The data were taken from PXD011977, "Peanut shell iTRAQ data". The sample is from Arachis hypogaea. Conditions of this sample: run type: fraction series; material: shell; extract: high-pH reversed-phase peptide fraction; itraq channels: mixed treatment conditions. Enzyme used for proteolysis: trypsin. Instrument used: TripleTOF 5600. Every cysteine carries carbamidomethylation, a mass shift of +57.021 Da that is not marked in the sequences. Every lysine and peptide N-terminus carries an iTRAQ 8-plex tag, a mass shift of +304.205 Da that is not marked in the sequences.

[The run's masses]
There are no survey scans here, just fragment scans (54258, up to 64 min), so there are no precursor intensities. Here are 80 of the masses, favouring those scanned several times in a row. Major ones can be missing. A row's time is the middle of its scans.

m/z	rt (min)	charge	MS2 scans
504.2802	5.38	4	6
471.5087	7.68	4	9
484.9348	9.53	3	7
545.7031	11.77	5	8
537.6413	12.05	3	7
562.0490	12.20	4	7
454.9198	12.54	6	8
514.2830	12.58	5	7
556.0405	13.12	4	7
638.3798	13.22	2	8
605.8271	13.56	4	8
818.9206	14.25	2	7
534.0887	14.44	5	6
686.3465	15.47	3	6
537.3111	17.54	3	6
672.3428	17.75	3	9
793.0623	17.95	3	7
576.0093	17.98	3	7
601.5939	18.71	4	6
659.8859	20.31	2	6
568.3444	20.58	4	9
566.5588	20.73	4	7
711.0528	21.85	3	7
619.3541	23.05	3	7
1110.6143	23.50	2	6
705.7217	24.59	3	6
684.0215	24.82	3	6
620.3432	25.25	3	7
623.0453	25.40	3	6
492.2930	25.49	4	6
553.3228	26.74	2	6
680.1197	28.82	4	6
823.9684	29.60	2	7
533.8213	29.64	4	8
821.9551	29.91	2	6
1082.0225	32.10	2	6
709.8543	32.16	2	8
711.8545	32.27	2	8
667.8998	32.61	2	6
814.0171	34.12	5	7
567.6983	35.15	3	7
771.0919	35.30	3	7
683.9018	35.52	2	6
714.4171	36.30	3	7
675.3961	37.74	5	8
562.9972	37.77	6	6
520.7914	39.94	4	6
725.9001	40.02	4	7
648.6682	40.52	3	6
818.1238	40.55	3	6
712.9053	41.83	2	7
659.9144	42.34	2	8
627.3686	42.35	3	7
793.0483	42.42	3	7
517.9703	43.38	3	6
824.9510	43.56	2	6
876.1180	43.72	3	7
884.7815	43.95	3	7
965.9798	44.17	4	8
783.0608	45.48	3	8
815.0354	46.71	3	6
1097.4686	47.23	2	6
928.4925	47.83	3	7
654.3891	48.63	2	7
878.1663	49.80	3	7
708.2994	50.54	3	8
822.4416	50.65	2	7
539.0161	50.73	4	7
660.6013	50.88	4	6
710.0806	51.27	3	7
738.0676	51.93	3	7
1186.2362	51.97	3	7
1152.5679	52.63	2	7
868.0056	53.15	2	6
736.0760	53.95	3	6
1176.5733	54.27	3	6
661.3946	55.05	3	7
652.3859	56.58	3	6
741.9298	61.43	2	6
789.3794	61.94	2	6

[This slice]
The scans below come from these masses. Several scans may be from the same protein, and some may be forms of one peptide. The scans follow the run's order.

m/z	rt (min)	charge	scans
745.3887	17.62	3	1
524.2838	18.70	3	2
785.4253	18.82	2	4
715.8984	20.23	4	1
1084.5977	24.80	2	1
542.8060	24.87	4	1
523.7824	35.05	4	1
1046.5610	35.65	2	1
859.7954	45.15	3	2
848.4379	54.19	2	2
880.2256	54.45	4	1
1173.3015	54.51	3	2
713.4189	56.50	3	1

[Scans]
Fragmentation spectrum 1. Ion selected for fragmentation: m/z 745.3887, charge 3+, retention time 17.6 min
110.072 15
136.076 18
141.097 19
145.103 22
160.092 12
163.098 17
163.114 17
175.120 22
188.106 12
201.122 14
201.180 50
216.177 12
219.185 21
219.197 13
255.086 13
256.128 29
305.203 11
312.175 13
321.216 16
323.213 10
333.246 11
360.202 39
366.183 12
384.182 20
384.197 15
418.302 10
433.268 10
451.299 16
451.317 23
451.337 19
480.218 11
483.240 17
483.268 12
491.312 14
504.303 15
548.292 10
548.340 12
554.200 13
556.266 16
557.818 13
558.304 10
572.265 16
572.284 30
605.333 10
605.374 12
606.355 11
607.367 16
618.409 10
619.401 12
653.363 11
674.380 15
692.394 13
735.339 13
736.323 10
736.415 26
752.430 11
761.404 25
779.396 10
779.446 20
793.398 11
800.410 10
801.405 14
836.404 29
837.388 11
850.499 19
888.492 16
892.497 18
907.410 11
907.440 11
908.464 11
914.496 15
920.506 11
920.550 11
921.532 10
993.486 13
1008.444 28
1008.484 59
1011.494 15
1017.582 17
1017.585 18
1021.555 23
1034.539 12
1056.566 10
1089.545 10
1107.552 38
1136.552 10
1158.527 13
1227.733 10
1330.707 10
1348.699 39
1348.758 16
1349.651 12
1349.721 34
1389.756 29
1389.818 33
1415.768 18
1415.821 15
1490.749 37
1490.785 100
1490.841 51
Fragment ions: y_6-CH4SO = 736.42, b_6-H2O = 761.40, b_8 = 1021.56, y_1 = 175.12, b_7 = 892.50, y_5-CH4SO = 607.37, b_5-H2O = 674.38, Imm-H = 110.07, b_2 = 491.31, b_5 = 692.39, y_2 = 312.18, b_3 = 548.34, b_9 = 1136.55, y_6 = 800.41
ID: SVGGSSLEDGQIELM[Oxidation]VHR
Posterior probability: 90%

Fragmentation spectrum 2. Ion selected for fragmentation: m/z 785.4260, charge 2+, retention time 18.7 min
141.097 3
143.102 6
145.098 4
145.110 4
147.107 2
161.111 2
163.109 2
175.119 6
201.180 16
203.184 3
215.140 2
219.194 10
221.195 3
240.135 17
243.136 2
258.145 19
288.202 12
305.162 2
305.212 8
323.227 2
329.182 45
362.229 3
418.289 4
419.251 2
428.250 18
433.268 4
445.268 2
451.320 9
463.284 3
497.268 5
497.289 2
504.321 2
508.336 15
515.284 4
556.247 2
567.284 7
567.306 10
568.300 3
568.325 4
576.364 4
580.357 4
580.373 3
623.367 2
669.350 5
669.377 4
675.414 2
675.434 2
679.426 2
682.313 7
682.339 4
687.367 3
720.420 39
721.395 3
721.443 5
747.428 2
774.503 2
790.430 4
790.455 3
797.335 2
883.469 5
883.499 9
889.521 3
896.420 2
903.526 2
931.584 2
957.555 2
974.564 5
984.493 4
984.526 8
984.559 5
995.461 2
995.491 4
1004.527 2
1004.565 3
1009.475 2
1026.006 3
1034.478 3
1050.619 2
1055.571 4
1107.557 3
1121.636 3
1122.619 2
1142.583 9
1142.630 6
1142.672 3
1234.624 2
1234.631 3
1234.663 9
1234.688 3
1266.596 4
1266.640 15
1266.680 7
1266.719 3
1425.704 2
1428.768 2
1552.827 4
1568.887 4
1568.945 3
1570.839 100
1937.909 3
Fragment ions: tag ion = 305.21, y_5 = 567.28, y_1 = 175.12, b_3 = 576.36, b_2 = 463.28, b_1 = 362.23, b_6 = 889.52, b_5 = 774.50, b_4 = 675.43, b_2-H2O = 445.27, y_2-NH3 = 305.16
ID: GTIVVDNSSAFR
Posterior probability: 90%

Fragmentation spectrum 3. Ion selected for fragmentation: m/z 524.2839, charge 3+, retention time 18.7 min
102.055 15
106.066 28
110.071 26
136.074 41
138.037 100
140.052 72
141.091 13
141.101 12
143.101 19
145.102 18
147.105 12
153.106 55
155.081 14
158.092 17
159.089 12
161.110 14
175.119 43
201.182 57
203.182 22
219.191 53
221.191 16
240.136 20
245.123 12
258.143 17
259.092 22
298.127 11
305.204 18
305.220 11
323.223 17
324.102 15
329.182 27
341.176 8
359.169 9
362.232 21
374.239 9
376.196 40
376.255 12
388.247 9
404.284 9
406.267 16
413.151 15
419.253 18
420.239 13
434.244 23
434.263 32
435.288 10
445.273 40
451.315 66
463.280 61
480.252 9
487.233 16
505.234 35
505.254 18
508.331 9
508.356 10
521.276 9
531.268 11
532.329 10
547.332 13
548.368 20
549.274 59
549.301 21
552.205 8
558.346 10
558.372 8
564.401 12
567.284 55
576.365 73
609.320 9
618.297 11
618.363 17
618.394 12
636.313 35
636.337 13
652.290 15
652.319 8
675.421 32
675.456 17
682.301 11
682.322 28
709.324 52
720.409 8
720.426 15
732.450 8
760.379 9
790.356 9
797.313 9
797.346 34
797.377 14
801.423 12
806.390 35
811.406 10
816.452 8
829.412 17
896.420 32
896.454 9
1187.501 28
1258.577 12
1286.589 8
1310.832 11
Compared with scan 2, this peptide measures about 0.99 Da heavier. Recurring here: that scan's b_1, b_2, b_3, y_1 and y_5.
Fragment ions: b_3 = 576.37, b_2 = 463.28, y_5-H2O = 549.27, y_5 = 567.28, y_1 = 175.12, b_2-H2O = 445.27, y_3-NH3 = 376.20, y_7 = 797.35, y_8 = 896.42, y_6 = 682.32, b_1 = 362.23, a_3 = 548.37, y_1-NH3 = 158.09, a_2 = 435.29, b_3-H2O = 558.35, y_4 = 480.25
ID: GTIVVDN[Deamidated]SSAFR
Posterior probability: 99%

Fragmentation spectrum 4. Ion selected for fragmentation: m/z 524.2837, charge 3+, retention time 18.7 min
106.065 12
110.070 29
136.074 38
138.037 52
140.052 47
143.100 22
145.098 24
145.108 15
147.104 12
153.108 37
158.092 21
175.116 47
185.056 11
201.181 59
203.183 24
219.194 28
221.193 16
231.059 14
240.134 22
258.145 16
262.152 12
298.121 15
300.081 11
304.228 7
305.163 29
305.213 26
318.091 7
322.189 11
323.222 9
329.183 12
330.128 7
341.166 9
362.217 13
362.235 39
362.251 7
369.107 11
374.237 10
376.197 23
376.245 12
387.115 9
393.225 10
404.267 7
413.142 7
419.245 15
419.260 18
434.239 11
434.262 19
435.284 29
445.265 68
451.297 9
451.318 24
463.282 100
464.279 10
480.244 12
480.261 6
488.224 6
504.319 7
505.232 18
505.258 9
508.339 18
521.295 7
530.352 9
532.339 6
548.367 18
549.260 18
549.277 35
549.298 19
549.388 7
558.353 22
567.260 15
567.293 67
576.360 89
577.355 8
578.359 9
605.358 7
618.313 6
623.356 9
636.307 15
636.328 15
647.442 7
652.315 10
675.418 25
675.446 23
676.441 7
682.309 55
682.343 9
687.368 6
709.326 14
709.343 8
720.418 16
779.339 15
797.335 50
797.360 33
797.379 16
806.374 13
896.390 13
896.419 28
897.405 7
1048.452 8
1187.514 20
Same precursor as scan 3 and at about the same time. Shared peaks include that scan's b_2, b_3, y_1, y_4, y_5, y_6, y_7 and y_8.
Fragment ions: b_2 = 463.28, b_3 = 576.36, b_2-H2O = 445.27, y_5 = 567.29, y_6 = 682.31, y_7 = 797.34, y_1 = 175.12, b_1 = 362.24, y_5-H2O = 549.28, a_2 = 435.28, y_2-NH3 = 305.16, y_8 = 896.42, tag ion = 305.21, b_4 = 675.45, y_3-NH3 = 376.20, b_3-H2O = 558.35, y_1-NH3 = 158.09, a_3 = 548.37, y_7-H2O = 779.34, DN[Deamidated]S-H2O internal = 300.08, y_2 = 322.19, y_3 = 393.23, VDN[Deamidated] internal = 330.13, DN[Deamidated]S internal = 318.09, a_4 = 647.44, y_4 = 480.26
ID: GTIVVDN[Deamidated]SSAFR
Posterior probability: 99%

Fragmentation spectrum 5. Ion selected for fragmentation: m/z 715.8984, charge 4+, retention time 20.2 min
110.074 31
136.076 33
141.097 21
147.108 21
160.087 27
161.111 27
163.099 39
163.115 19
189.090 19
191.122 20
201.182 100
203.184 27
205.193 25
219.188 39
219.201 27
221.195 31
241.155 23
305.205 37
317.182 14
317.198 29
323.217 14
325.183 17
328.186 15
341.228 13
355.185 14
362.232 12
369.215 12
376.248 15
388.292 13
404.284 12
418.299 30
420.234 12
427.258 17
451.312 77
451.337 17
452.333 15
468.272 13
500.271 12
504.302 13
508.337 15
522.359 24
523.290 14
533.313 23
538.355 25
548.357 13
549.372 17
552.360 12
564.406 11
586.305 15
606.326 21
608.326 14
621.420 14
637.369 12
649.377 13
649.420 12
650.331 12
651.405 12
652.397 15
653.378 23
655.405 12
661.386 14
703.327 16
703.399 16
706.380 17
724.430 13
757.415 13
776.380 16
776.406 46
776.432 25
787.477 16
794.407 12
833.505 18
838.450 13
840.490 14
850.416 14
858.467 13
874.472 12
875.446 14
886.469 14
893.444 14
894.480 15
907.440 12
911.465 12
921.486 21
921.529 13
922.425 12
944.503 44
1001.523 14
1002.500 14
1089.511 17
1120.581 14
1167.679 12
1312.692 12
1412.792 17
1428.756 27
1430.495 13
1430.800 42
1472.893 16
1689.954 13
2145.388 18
Fragment ions: y_1 = 451.31, b_4 = 776.41, b_6 = 944.50, prec²⁺ = 1430.80, Imm-Y = 136.08, b_1 = 418.30, y_7 = 1472.89, b_3 = 661.39
ID: LDQDPALDSEYAQNLKK
Posterior probability: 65%

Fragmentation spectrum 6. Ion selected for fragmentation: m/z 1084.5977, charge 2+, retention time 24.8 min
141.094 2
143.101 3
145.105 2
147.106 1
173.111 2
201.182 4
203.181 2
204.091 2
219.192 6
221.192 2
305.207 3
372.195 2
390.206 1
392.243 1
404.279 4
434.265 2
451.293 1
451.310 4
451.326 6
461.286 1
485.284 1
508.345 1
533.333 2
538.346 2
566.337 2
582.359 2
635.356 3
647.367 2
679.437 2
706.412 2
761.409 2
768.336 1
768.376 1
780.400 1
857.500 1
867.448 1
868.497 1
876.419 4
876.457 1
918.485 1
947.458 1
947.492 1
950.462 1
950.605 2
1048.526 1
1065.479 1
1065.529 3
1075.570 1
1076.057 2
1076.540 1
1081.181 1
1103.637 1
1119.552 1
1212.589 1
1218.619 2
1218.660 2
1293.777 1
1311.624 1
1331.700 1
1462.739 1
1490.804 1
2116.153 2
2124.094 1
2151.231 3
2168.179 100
Fragment ions: y_1 = 451.33, b_1 = 404.28, y_3 = 679.44, b_9 = 1218.62, y_2 = 566.34, b_3 = 647.37, b_4 = 761.41, b_2 = 533.33, b_8 = 1119.55, b_7 = 1048.53, b_6 = 947.46
ID: VENNDATAVSAIIDK
Posterior probability: 90%

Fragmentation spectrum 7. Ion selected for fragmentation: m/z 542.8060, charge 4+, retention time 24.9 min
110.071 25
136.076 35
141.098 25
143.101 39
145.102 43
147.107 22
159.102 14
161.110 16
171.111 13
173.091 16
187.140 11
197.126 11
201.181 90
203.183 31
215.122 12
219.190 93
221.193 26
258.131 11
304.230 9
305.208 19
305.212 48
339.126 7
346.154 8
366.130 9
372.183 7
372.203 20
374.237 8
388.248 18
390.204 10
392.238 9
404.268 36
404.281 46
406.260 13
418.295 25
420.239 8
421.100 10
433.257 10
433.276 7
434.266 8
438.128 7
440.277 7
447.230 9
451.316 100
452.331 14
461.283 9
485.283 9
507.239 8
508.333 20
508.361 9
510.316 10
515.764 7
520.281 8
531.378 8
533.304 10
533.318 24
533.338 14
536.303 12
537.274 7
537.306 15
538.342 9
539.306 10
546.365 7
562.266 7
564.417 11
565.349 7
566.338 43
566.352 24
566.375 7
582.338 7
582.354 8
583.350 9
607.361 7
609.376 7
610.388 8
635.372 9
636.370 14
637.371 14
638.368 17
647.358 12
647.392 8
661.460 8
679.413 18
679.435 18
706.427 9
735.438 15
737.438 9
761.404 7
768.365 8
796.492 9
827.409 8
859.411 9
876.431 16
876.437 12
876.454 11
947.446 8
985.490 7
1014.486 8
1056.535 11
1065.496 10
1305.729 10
The same neutral mass as scan 6, at another charge and at about the same time. Shared peaks include that scan's b_1, b_3, b_4, y_1 and y_3.
Fragment ions: y_1 = 451.32, tag ion = 305.21, b_1 = 404.28, y_2 = 566.35, b_2 = 533.32, y_4-NH3²⁺ = 388.25, y_3 = 679.44, y_10-NH3²⁺ = 638.37, b_3 = 647.36, b_5 = 876.44, b_5-NH3 = 859.41, b_4 = 761.40
ID: VENNDATAVSAIIDK
Posterior probability: 99%

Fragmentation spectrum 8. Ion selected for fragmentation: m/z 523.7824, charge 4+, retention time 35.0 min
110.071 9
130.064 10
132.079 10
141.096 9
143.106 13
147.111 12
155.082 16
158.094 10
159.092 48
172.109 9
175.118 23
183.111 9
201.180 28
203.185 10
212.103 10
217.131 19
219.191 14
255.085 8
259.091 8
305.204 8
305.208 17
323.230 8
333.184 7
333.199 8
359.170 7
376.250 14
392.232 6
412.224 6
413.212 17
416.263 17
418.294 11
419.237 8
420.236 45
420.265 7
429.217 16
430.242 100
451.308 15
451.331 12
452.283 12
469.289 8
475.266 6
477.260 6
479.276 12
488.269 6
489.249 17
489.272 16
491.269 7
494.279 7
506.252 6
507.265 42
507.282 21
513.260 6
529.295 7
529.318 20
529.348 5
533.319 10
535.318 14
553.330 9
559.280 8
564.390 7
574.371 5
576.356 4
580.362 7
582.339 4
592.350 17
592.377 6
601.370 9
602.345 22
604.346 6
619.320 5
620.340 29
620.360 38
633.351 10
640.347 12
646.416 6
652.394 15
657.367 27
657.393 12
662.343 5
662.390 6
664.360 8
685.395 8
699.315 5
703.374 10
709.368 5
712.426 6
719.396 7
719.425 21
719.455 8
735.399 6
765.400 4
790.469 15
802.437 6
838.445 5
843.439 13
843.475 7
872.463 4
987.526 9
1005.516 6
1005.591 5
Fragment ions: y_4 = 430.24, Imm-W = 159.09, b_1 = 420.24, b_2 = 507.27, b_3 = 620.36, y_6 = 657.37, y_1 = 175.12, b_3-H2O = 602.35, b_4 = 719.43, y_5 = 529.32, y_4-NH3 = 413.21, a_3 = 592.35, GP internal = 155.08, b_5 = 790.47, y_7 = 843.44, y_6-NH3 = 640.35, a_2 = 479.28, y_1-NH3 = 158.09, GGP internal = 212.10, b_8-H2O = 987.53, y_3 = 333.18, GGPF internal = 359.17, y_4-H2O = 412.22
ID: DSIVATGGPFWQVPTGR
Posterior probability: 99%

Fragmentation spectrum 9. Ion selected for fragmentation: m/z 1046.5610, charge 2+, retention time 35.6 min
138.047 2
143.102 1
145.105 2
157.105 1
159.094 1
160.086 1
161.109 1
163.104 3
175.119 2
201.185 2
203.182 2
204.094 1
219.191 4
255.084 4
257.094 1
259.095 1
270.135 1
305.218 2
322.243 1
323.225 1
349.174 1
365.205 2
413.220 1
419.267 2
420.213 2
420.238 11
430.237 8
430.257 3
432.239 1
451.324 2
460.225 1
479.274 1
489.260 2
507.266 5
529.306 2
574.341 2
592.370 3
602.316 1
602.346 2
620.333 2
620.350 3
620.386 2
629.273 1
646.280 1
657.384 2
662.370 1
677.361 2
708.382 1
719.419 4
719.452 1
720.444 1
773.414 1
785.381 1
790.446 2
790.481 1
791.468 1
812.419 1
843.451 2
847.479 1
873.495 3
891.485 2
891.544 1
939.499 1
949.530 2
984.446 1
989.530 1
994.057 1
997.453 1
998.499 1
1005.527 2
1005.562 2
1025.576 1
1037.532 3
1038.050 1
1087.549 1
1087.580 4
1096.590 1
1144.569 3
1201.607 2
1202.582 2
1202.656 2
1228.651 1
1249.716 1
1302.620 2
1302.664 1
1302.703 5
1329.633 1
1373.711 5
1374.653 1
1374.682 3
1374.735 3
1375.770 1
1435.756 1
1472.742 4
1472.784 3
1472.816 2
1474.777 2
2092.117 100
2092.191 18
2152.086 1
Same neutral mass as scan 8, in a different charge state. The peaks in common include scan 8's b_1, b_2, b_3, b_4, y_1, y_4, y_5 and y_7.
Fragment ions: prec = 2092.12, b_1 = 420.24, y_4 = 430.24, y_13 = 1373.71, b_2 = 507.27, b_4 = 719.42, y_9 = 1087.58, y_10 = 1144.57, a_3 = 592.37, b_6-H2O = 873.50, y_14 = 1472.78, b_3 = 620.35, y_11 = 1201.61, y_7 = 843.45, b_5 = 790.45, y_1 = 175.12, b_8 = 1005.56, b_2-H2O = 489.26, b_3-H2O = 602.35, y_5 = 529.31, y_4-NH3 = 413.22, a_2 = 479.27, prec-NH3²⁺ = 1038.05, b_11 = 1435.76, y_12 = 1302.66, Imm-W = 159.09
ID: DSIVATGGPFWQVPTGR
Posterior probability: 99%

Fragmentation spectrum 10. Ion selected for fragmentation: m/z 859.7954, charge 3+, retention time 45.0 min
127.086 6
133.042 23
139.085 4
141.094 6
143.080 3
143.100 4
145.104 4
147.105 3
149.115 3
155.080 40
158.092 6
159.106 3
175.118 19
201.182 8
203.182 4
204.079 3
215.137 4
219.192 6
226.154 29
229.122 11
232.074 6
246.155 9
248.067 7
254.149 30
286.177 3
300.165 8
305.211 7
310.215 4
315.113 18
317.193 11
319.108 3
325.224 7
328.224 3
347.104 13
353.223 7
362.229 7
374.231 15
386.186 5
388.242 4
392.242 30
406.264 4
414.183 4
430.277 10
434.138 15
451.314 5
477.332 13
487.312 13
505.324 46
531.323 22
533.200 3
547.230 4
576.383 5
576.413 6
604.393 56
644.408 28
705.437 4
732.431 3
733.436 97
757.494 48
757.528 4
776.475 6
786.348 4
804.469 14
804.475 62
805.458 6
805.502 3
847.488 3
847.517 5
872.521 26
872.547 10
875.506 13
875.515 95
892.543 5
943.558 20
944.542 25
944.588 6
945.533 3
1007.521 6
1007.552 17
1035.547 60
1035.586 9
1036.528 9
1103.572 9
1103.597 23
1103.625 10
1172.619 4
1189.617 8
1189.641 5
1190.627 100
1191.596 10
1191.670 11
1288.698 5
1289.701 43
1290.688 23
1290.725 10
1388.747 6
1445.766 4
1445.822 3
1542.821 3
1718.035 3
Fragment ions: y_11 = 1190.63, b_4 = 733.44, b_6 = 875.52, b_5 = 804.48, b_7 = 1035.55, b_3 = 604.39, y_7 = 757.49, b_2 = 505.32, y_12 = 1289.70, PG internal = 155.08, b_1 = 392.24, PGV internal = 254.15, y_6 = 644.41, y_8 = 872.52, Imm-C(cam) = 133.04, y_10 = 1103.60, y_5 = 531.32, y_9 = 943.56, y_1 = 175.12, CPG internal = 315.11, a_7 = 1007.55, CAD internal = 347.10, b_2-H2O = 487.31, a_2 = 477.33, y_3 = 317.19, y_4 = 430.28, y_2 = 246.16, y_3-NH3 = 300.17, b_9 = 1189.62, tag ion = 305.21, AC internal = 232.07, PG-CO internal = 127.09, y_1-NH3 = 158.09, a_3 = 576.41, y_13 = 1388.75, a_6 = 847.52, b_10 = 1288.70, CPGV internal = 414.18, LT internal = 215.14, y_11-H2O = 1172.62, y_14 = 1445.77, AC-CO internal = 204.08, SCA internal = 319.11, AA internal = 143.08, y_15 = 1542.82, VVS internal = 286.18, ILT internal = 328.22
ID: SLVEAACPGVVSCADILTLAAR
Posterior probability: 99%

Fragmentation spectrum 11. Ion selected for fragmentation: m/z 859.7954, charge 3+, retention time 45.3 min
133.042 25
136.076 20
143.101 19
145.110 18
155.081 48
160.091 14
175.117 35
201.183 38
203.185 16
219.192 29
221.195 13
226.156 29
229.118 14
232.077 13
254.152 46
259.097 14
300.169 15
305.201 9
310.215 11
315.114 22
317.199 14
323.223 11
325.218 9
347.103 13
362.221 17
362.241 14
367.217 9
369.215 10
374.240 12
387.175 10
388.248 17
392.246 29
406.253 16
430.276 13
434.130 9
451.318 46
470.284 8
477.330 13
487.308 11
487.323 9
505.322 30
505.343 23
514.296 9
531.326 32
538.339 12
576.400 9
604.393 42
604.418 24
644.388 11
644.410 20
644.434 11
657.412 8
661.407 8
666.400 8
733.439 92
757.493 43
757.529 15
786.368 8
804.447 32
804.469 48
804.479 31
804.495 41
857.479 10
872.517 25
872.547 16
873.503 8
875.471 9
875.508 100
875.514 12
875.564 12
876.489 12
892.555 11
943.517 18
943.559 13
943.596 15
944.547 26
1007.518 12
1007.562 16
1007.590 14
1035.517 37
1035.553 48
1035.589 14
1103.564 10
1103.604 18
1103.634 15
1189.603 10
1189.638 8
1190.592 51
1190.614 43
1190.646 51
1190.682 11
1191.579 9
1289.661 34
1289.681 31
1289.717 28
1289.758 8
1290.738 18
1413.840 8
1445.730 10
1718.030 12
The same precursor as scan 10 and at about the same time. Shared peaks include scan 10's y_5, y_6, y_7, y_8, y_9, y_10, y_11 and y_12.
Fragment ions: b_4 = 733.44, b_7 = 1035.55, PGV internal = 254.15, y_7 = 757.49, y_11 = 1190.61, b_3 = 604.39, y_1 = 175.12, y_5 = 531.33, y_12 = 1289.68, b_5 = 804.48, b_2 = 505.32, b_1 = 392.25, Imm-C(cam) = 133.04, y_8 = 872.52, CPG internal = 315.11, y_6 = 644.41, y_10 = 1103.60, y_3-NH3 = 300.17, y_3 = 317.20, CAD internal = 347.10, a_2 = 477.33, y_4 = 430.28, y_9 = 943.56, b_6 = 875.51, b_9 = 1189.60, a_3 = 576.40, y_5-NH3 = 514.30, b_2-H2O = 487.32
ID: SLVEAACPGVVSCADILTLAAR
Posterior probability: 99%

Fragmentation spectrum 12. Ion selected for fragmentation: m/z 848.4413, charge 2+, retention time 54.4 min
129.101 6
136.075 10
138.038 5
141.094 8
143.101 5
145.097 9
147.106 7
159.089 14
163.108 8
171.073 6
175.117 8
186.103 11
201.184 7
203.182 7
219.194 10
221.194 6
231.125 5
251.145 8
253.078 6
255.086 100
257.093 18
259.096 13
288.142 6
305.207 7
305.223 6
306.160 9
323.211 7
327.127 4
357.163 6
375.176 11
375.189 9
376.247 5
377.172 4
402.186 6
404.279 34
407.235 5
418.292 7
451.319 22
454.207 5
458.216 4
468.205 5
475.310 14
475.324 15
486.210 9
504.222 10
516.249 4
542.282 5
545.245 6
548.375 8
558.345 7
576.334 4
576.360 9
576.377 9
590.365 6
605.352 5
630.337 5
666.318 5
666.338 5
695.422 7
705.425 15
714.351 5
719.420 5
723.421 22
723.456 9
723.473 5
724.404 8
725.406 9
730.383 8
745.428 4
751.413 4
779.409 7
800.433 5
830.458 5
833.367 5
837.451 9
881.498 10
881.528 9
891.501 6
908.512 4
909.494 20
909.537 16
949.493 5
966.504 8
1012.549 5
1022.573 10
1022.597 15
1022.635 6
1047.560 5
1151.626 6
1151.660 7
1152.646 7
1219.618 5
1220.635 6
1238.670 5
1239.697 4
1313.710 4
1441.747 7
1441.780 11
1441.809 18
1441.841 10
Fragment ions: nothing assigned
ID: no peptide assigned

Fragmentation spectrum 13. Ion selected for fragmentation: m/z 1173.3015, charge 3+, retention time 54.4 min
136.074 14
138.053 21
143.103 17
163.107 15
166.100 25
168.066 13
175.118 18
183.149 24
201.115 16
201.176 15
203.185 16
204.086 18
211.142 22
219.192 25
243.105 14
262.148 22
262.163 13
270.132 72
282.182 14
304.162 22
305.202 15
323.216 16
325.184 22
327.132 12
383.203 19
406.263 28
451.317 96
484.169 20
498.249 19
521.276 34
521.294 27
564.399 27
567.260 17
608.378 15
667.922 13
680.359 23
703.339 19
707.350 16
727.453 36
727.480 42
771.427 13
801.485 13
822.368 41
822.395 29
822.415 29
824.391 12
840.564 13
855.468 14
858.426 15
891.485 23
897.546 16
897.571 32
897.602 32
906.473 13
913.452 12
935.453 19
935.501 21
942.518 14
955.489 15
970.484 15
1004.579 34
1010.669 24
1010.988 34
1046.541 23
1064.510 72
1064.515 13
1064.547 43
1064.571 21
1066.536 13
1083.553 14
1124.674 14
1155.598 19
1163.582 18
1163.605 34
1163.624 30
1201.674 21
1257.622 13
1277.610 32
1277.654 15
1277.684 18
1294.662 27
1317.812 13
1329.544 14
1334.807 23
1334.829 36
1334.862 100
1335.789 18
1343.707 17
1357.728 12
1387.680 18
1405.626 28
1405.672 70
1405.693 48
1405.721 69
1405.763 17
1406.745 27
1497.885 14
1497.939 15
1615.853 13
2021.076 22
Fragment ions: y_1 = 451.32, b_9 = 1405.69, y_9 = 1334.83, y_3 = 727.45, y_5 = 897.57, b_8 = 1277.61, b_4 = 822.40, b_1 = 406.26, b_2 = 521.29, y_2 = 564.40, y_6 = 1010.67, b_7 = 1163.58, b_9-H2O = 1387.68, PINLGI internal = 608.38, Imm-Y = 136.07, PIA internal = 282.18, y_10 = 1497.89, b_6 = 1064.52, y_9²⁺ = 667.92, y_4 = 840.56, y_9-NH3 = 1317.81, b_11 = 1615.85
ID: TDWDLEVNQPIAGNYYPINLGIYIK
Posterior probability: 99%

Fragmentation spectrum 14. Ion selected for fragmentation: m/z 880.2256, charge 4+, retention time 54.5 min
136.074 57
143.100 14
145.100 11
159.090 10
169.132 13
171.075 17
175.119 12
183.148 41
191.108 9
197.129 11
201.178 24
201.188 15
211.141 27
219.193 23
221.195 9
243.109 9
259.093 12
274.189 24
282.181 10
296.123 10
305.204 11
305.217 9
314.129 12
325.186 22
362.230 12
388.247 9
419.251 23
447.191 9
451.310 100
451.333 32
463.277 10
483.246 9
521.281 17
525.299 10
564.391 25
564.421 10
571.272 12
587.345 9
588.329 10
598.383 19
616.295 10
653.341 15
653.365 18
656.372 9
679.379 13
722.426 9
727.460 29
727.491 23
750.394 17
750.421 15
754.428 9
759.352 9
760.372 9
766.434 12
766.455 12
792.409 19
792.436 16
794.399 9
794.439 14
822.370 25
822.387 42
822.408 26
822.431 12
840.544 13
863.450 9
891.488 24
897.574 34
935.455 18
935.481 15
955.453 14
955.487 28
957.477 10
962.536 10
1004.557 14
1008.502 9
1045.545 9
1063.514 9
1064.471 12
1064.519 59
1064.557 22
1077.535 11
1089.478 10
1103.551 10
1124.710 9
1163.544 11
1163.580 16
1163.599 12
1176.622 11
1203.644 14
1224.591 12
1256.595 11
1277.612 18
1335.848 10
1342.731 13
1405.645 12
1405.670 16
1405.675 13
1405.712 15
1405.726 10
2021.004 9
Same neutral mass as scan 13, at another charge and at about the same time. Recurring here: that scan's b_6, b_7, b_8, b_9, y_1, y_2, y_3 and y_5.
Fragment ions: y_1 = 451.31, b_6 = 1064.52, Imm-Y = 136.07, b_4 = 822.39, y_5 = 897.57, y_3 = 727.46, y_2 = 564.39, y_2-NH3²⁺ = 274.19, PIN internal = 325.19, b_8 = 1277.61, b_2 = 521.28, b_7 = 1163.58, b_5 = 935.48, b_9 = 1405.68, a_3 = 679.38, y_4 = 840.54, PIA internal = 282.18, Imm-W = 159.09, b_15 = 2021.00, AGN internal = 243.11, y_7 = 1124.71
ID: TDWDLEVNQPIAGNYYPINLGIYIK
Posterior probability: 99%

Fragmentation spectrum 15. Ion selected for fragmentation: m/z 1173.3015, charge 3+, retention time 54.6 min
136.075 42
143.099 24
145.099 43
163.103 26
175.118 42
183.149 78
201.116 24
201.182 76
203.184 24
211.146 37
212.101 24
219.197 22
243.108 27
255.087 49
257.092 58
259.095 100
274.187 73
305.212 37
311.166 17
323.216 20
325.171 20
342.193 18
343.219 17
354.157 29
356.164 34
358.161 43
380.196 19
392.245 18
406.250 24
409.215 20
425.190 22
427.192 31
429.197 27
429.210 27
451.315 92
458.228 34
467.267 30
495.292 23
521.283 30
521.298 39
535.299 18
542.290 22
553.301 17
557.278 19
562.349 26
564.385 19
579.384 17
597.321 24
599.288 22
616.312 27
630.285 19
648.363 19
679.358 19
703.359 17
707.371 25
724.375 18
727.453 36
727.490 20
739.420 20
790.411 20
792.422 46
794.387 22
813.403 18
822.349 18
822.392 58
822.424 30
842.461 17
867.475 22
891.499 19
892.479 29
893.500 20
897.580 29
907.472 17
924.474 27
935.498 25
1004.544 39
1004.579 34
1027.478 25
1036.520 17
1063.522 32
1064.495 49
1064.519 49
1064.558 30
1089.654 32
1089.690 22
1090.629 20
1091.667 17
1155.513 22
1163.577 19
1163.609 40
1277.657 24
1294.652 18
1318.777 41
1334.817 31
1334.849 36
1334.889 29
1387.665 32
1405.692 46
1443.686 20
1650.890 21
The same precursor as scan 13 and at about the same time. Recurring here: scan 13's b_4, b_6, b_7, b_9, y_1, y_3, y_5 and y_9.
Fragment ions: y_1 = 451.32, y_2-NH3²⁺ = 274.19, b_4 = 822.39, b_6 = 1064.52, b_9 = 1405.69, Imm-Y = 136.08, tag ion = 305.21, y_3 = 727.45, y_9 = 1334.85, b_9-H2O = 1387.67, b_2 = 521.28, y_5 = 897.58, b_3 = 707.37, b_8 = 1277.66, b_7 = 1163.58, a_6 = 1036.52
ID: TDWDLEVNQPIAGNYYPINLGIYIK
Posterior probability: 90%

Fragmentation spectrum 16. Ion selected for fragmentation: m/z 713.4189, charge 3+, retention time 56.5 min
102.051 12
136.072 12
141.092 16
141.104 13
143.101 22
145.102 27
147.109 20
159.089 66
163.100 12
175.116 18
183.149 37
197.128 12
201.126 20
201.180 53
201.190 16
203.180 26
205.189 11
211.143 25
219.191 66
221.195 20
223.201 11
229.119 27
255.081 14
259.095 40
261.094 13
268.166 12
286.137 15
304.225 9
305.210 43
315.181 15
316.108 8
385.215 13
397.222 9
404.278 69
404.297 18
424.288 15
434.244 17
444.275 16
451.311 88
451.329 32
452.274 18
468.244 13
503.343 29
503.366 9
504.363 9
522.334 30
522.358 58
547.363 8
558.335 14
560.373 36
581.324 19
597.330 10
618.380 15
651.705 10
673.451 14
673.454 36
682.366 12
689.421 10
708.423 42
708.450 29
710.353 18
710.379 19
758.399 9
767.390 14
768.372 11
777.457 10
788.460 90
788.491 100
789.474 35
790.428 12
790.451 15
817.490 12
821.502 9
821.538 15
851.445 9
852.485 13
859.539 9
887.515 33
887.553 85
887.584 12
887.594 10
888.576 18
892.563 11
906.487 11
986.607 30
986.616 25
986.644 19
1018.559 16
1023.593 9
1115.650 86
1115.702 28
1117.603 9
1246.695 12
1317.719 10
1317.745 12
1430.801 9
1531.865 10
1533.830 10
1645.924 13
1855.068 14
Fragment ions: b_5 = 788.49, y_1 = 451.31, b_8 = 1115.65, b_6 = 887.55, b_1 = 404.28, y_2 = 522.36, tag ion = 305.21, y_3 = 708.42, b_3 = 560.37, b_4 = 673.45, b_2 = 503.34, b_7 = 986.62, GID internal = 286.14, b_9 = 1246.70, b_10 = 1317.75, y_5 = 892.56, y_6 = 1023.59, b_11 = 1430.80
ID: VVGIDVVEMALWAK
Posterior probability: 99%

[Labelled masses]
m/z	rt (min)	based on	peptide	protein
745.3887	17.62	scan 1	SVGGSSLEDGQIELM[Oxidation]VHR	Alpha-mannosidase (A0A445CTA4)
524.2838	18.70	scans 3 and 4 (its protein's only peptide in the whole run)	GTIVVDN[Deamidated]SSAFR	aspartate-semialdehyde dehydrogenase (A0A445DNJ6) (rests on one peptide)
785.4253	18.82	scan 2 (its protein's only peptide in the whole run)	GTIVVDNSSAFR	aspartate-semialdehyde dehydrogenase (A0A445DNJ6) (rests on one peptide)
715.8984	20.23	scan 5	LDQDPALDSEYAQNLKK (uncertain)	Peroxidase (A0A445BWX1), if the peptide is right
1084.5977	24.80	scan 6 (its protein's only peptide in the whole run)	VENNDATAVSAIIDK	3-hydroxyisobutyryl-CoA hydrolase (A0A445BND1) (rests on one peptide)
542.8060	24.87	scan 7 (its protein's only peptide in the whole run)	VENNDATAVSAIIDK	3-hydroxyisobutyryl-CoA hydrolase (A0A445BND1) (rests on one peptide)
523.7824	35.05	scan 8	DSIVATGGPFWQVPTGR	Peroxidase (A0A445BWX1)
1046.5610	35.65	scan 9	DSIVATGGPFWQVPTGR	Peroxidase (A0A445BWX1)
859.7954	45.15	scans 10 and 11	SLVEAACPGVVSCADILTLAAR	Peroxidase (A0A445BWX1)
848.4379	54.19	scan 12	unknown	-
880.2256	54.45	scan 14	TDWDLEVNQPIAGNYYPINLGIYIK	Alpha-mannosidase (A0A445CTA4)
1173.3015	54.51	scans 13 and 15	TDWDLEVNQPIAGNYYPINLGIYIK	Alpha-mannosidase (A0A445CTA4)
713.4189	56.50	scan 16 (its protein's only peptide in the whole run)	VVGIDVVEMALWAK	Exocyst complex component Sec3 PIP2-binding N-terminal domain-containing protein (A0A445EJ22) (rests on one peptide)

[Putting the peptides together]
- Scans 1, 13, 14 and 15: 2 peptides of Alpha-mannosidase (Ahy_A06g029474, A0A445CTA4). These scans cover residues 753-777 and 790-807 of its 1020 residues.
- Scans 8, 9, 10 and 11: 2 peptides of Peroxidase (Ahy_A08g039642, A0A445BWX1). These scans cover residues 107-145 of its 326 residues. Scan 5 may belong here too.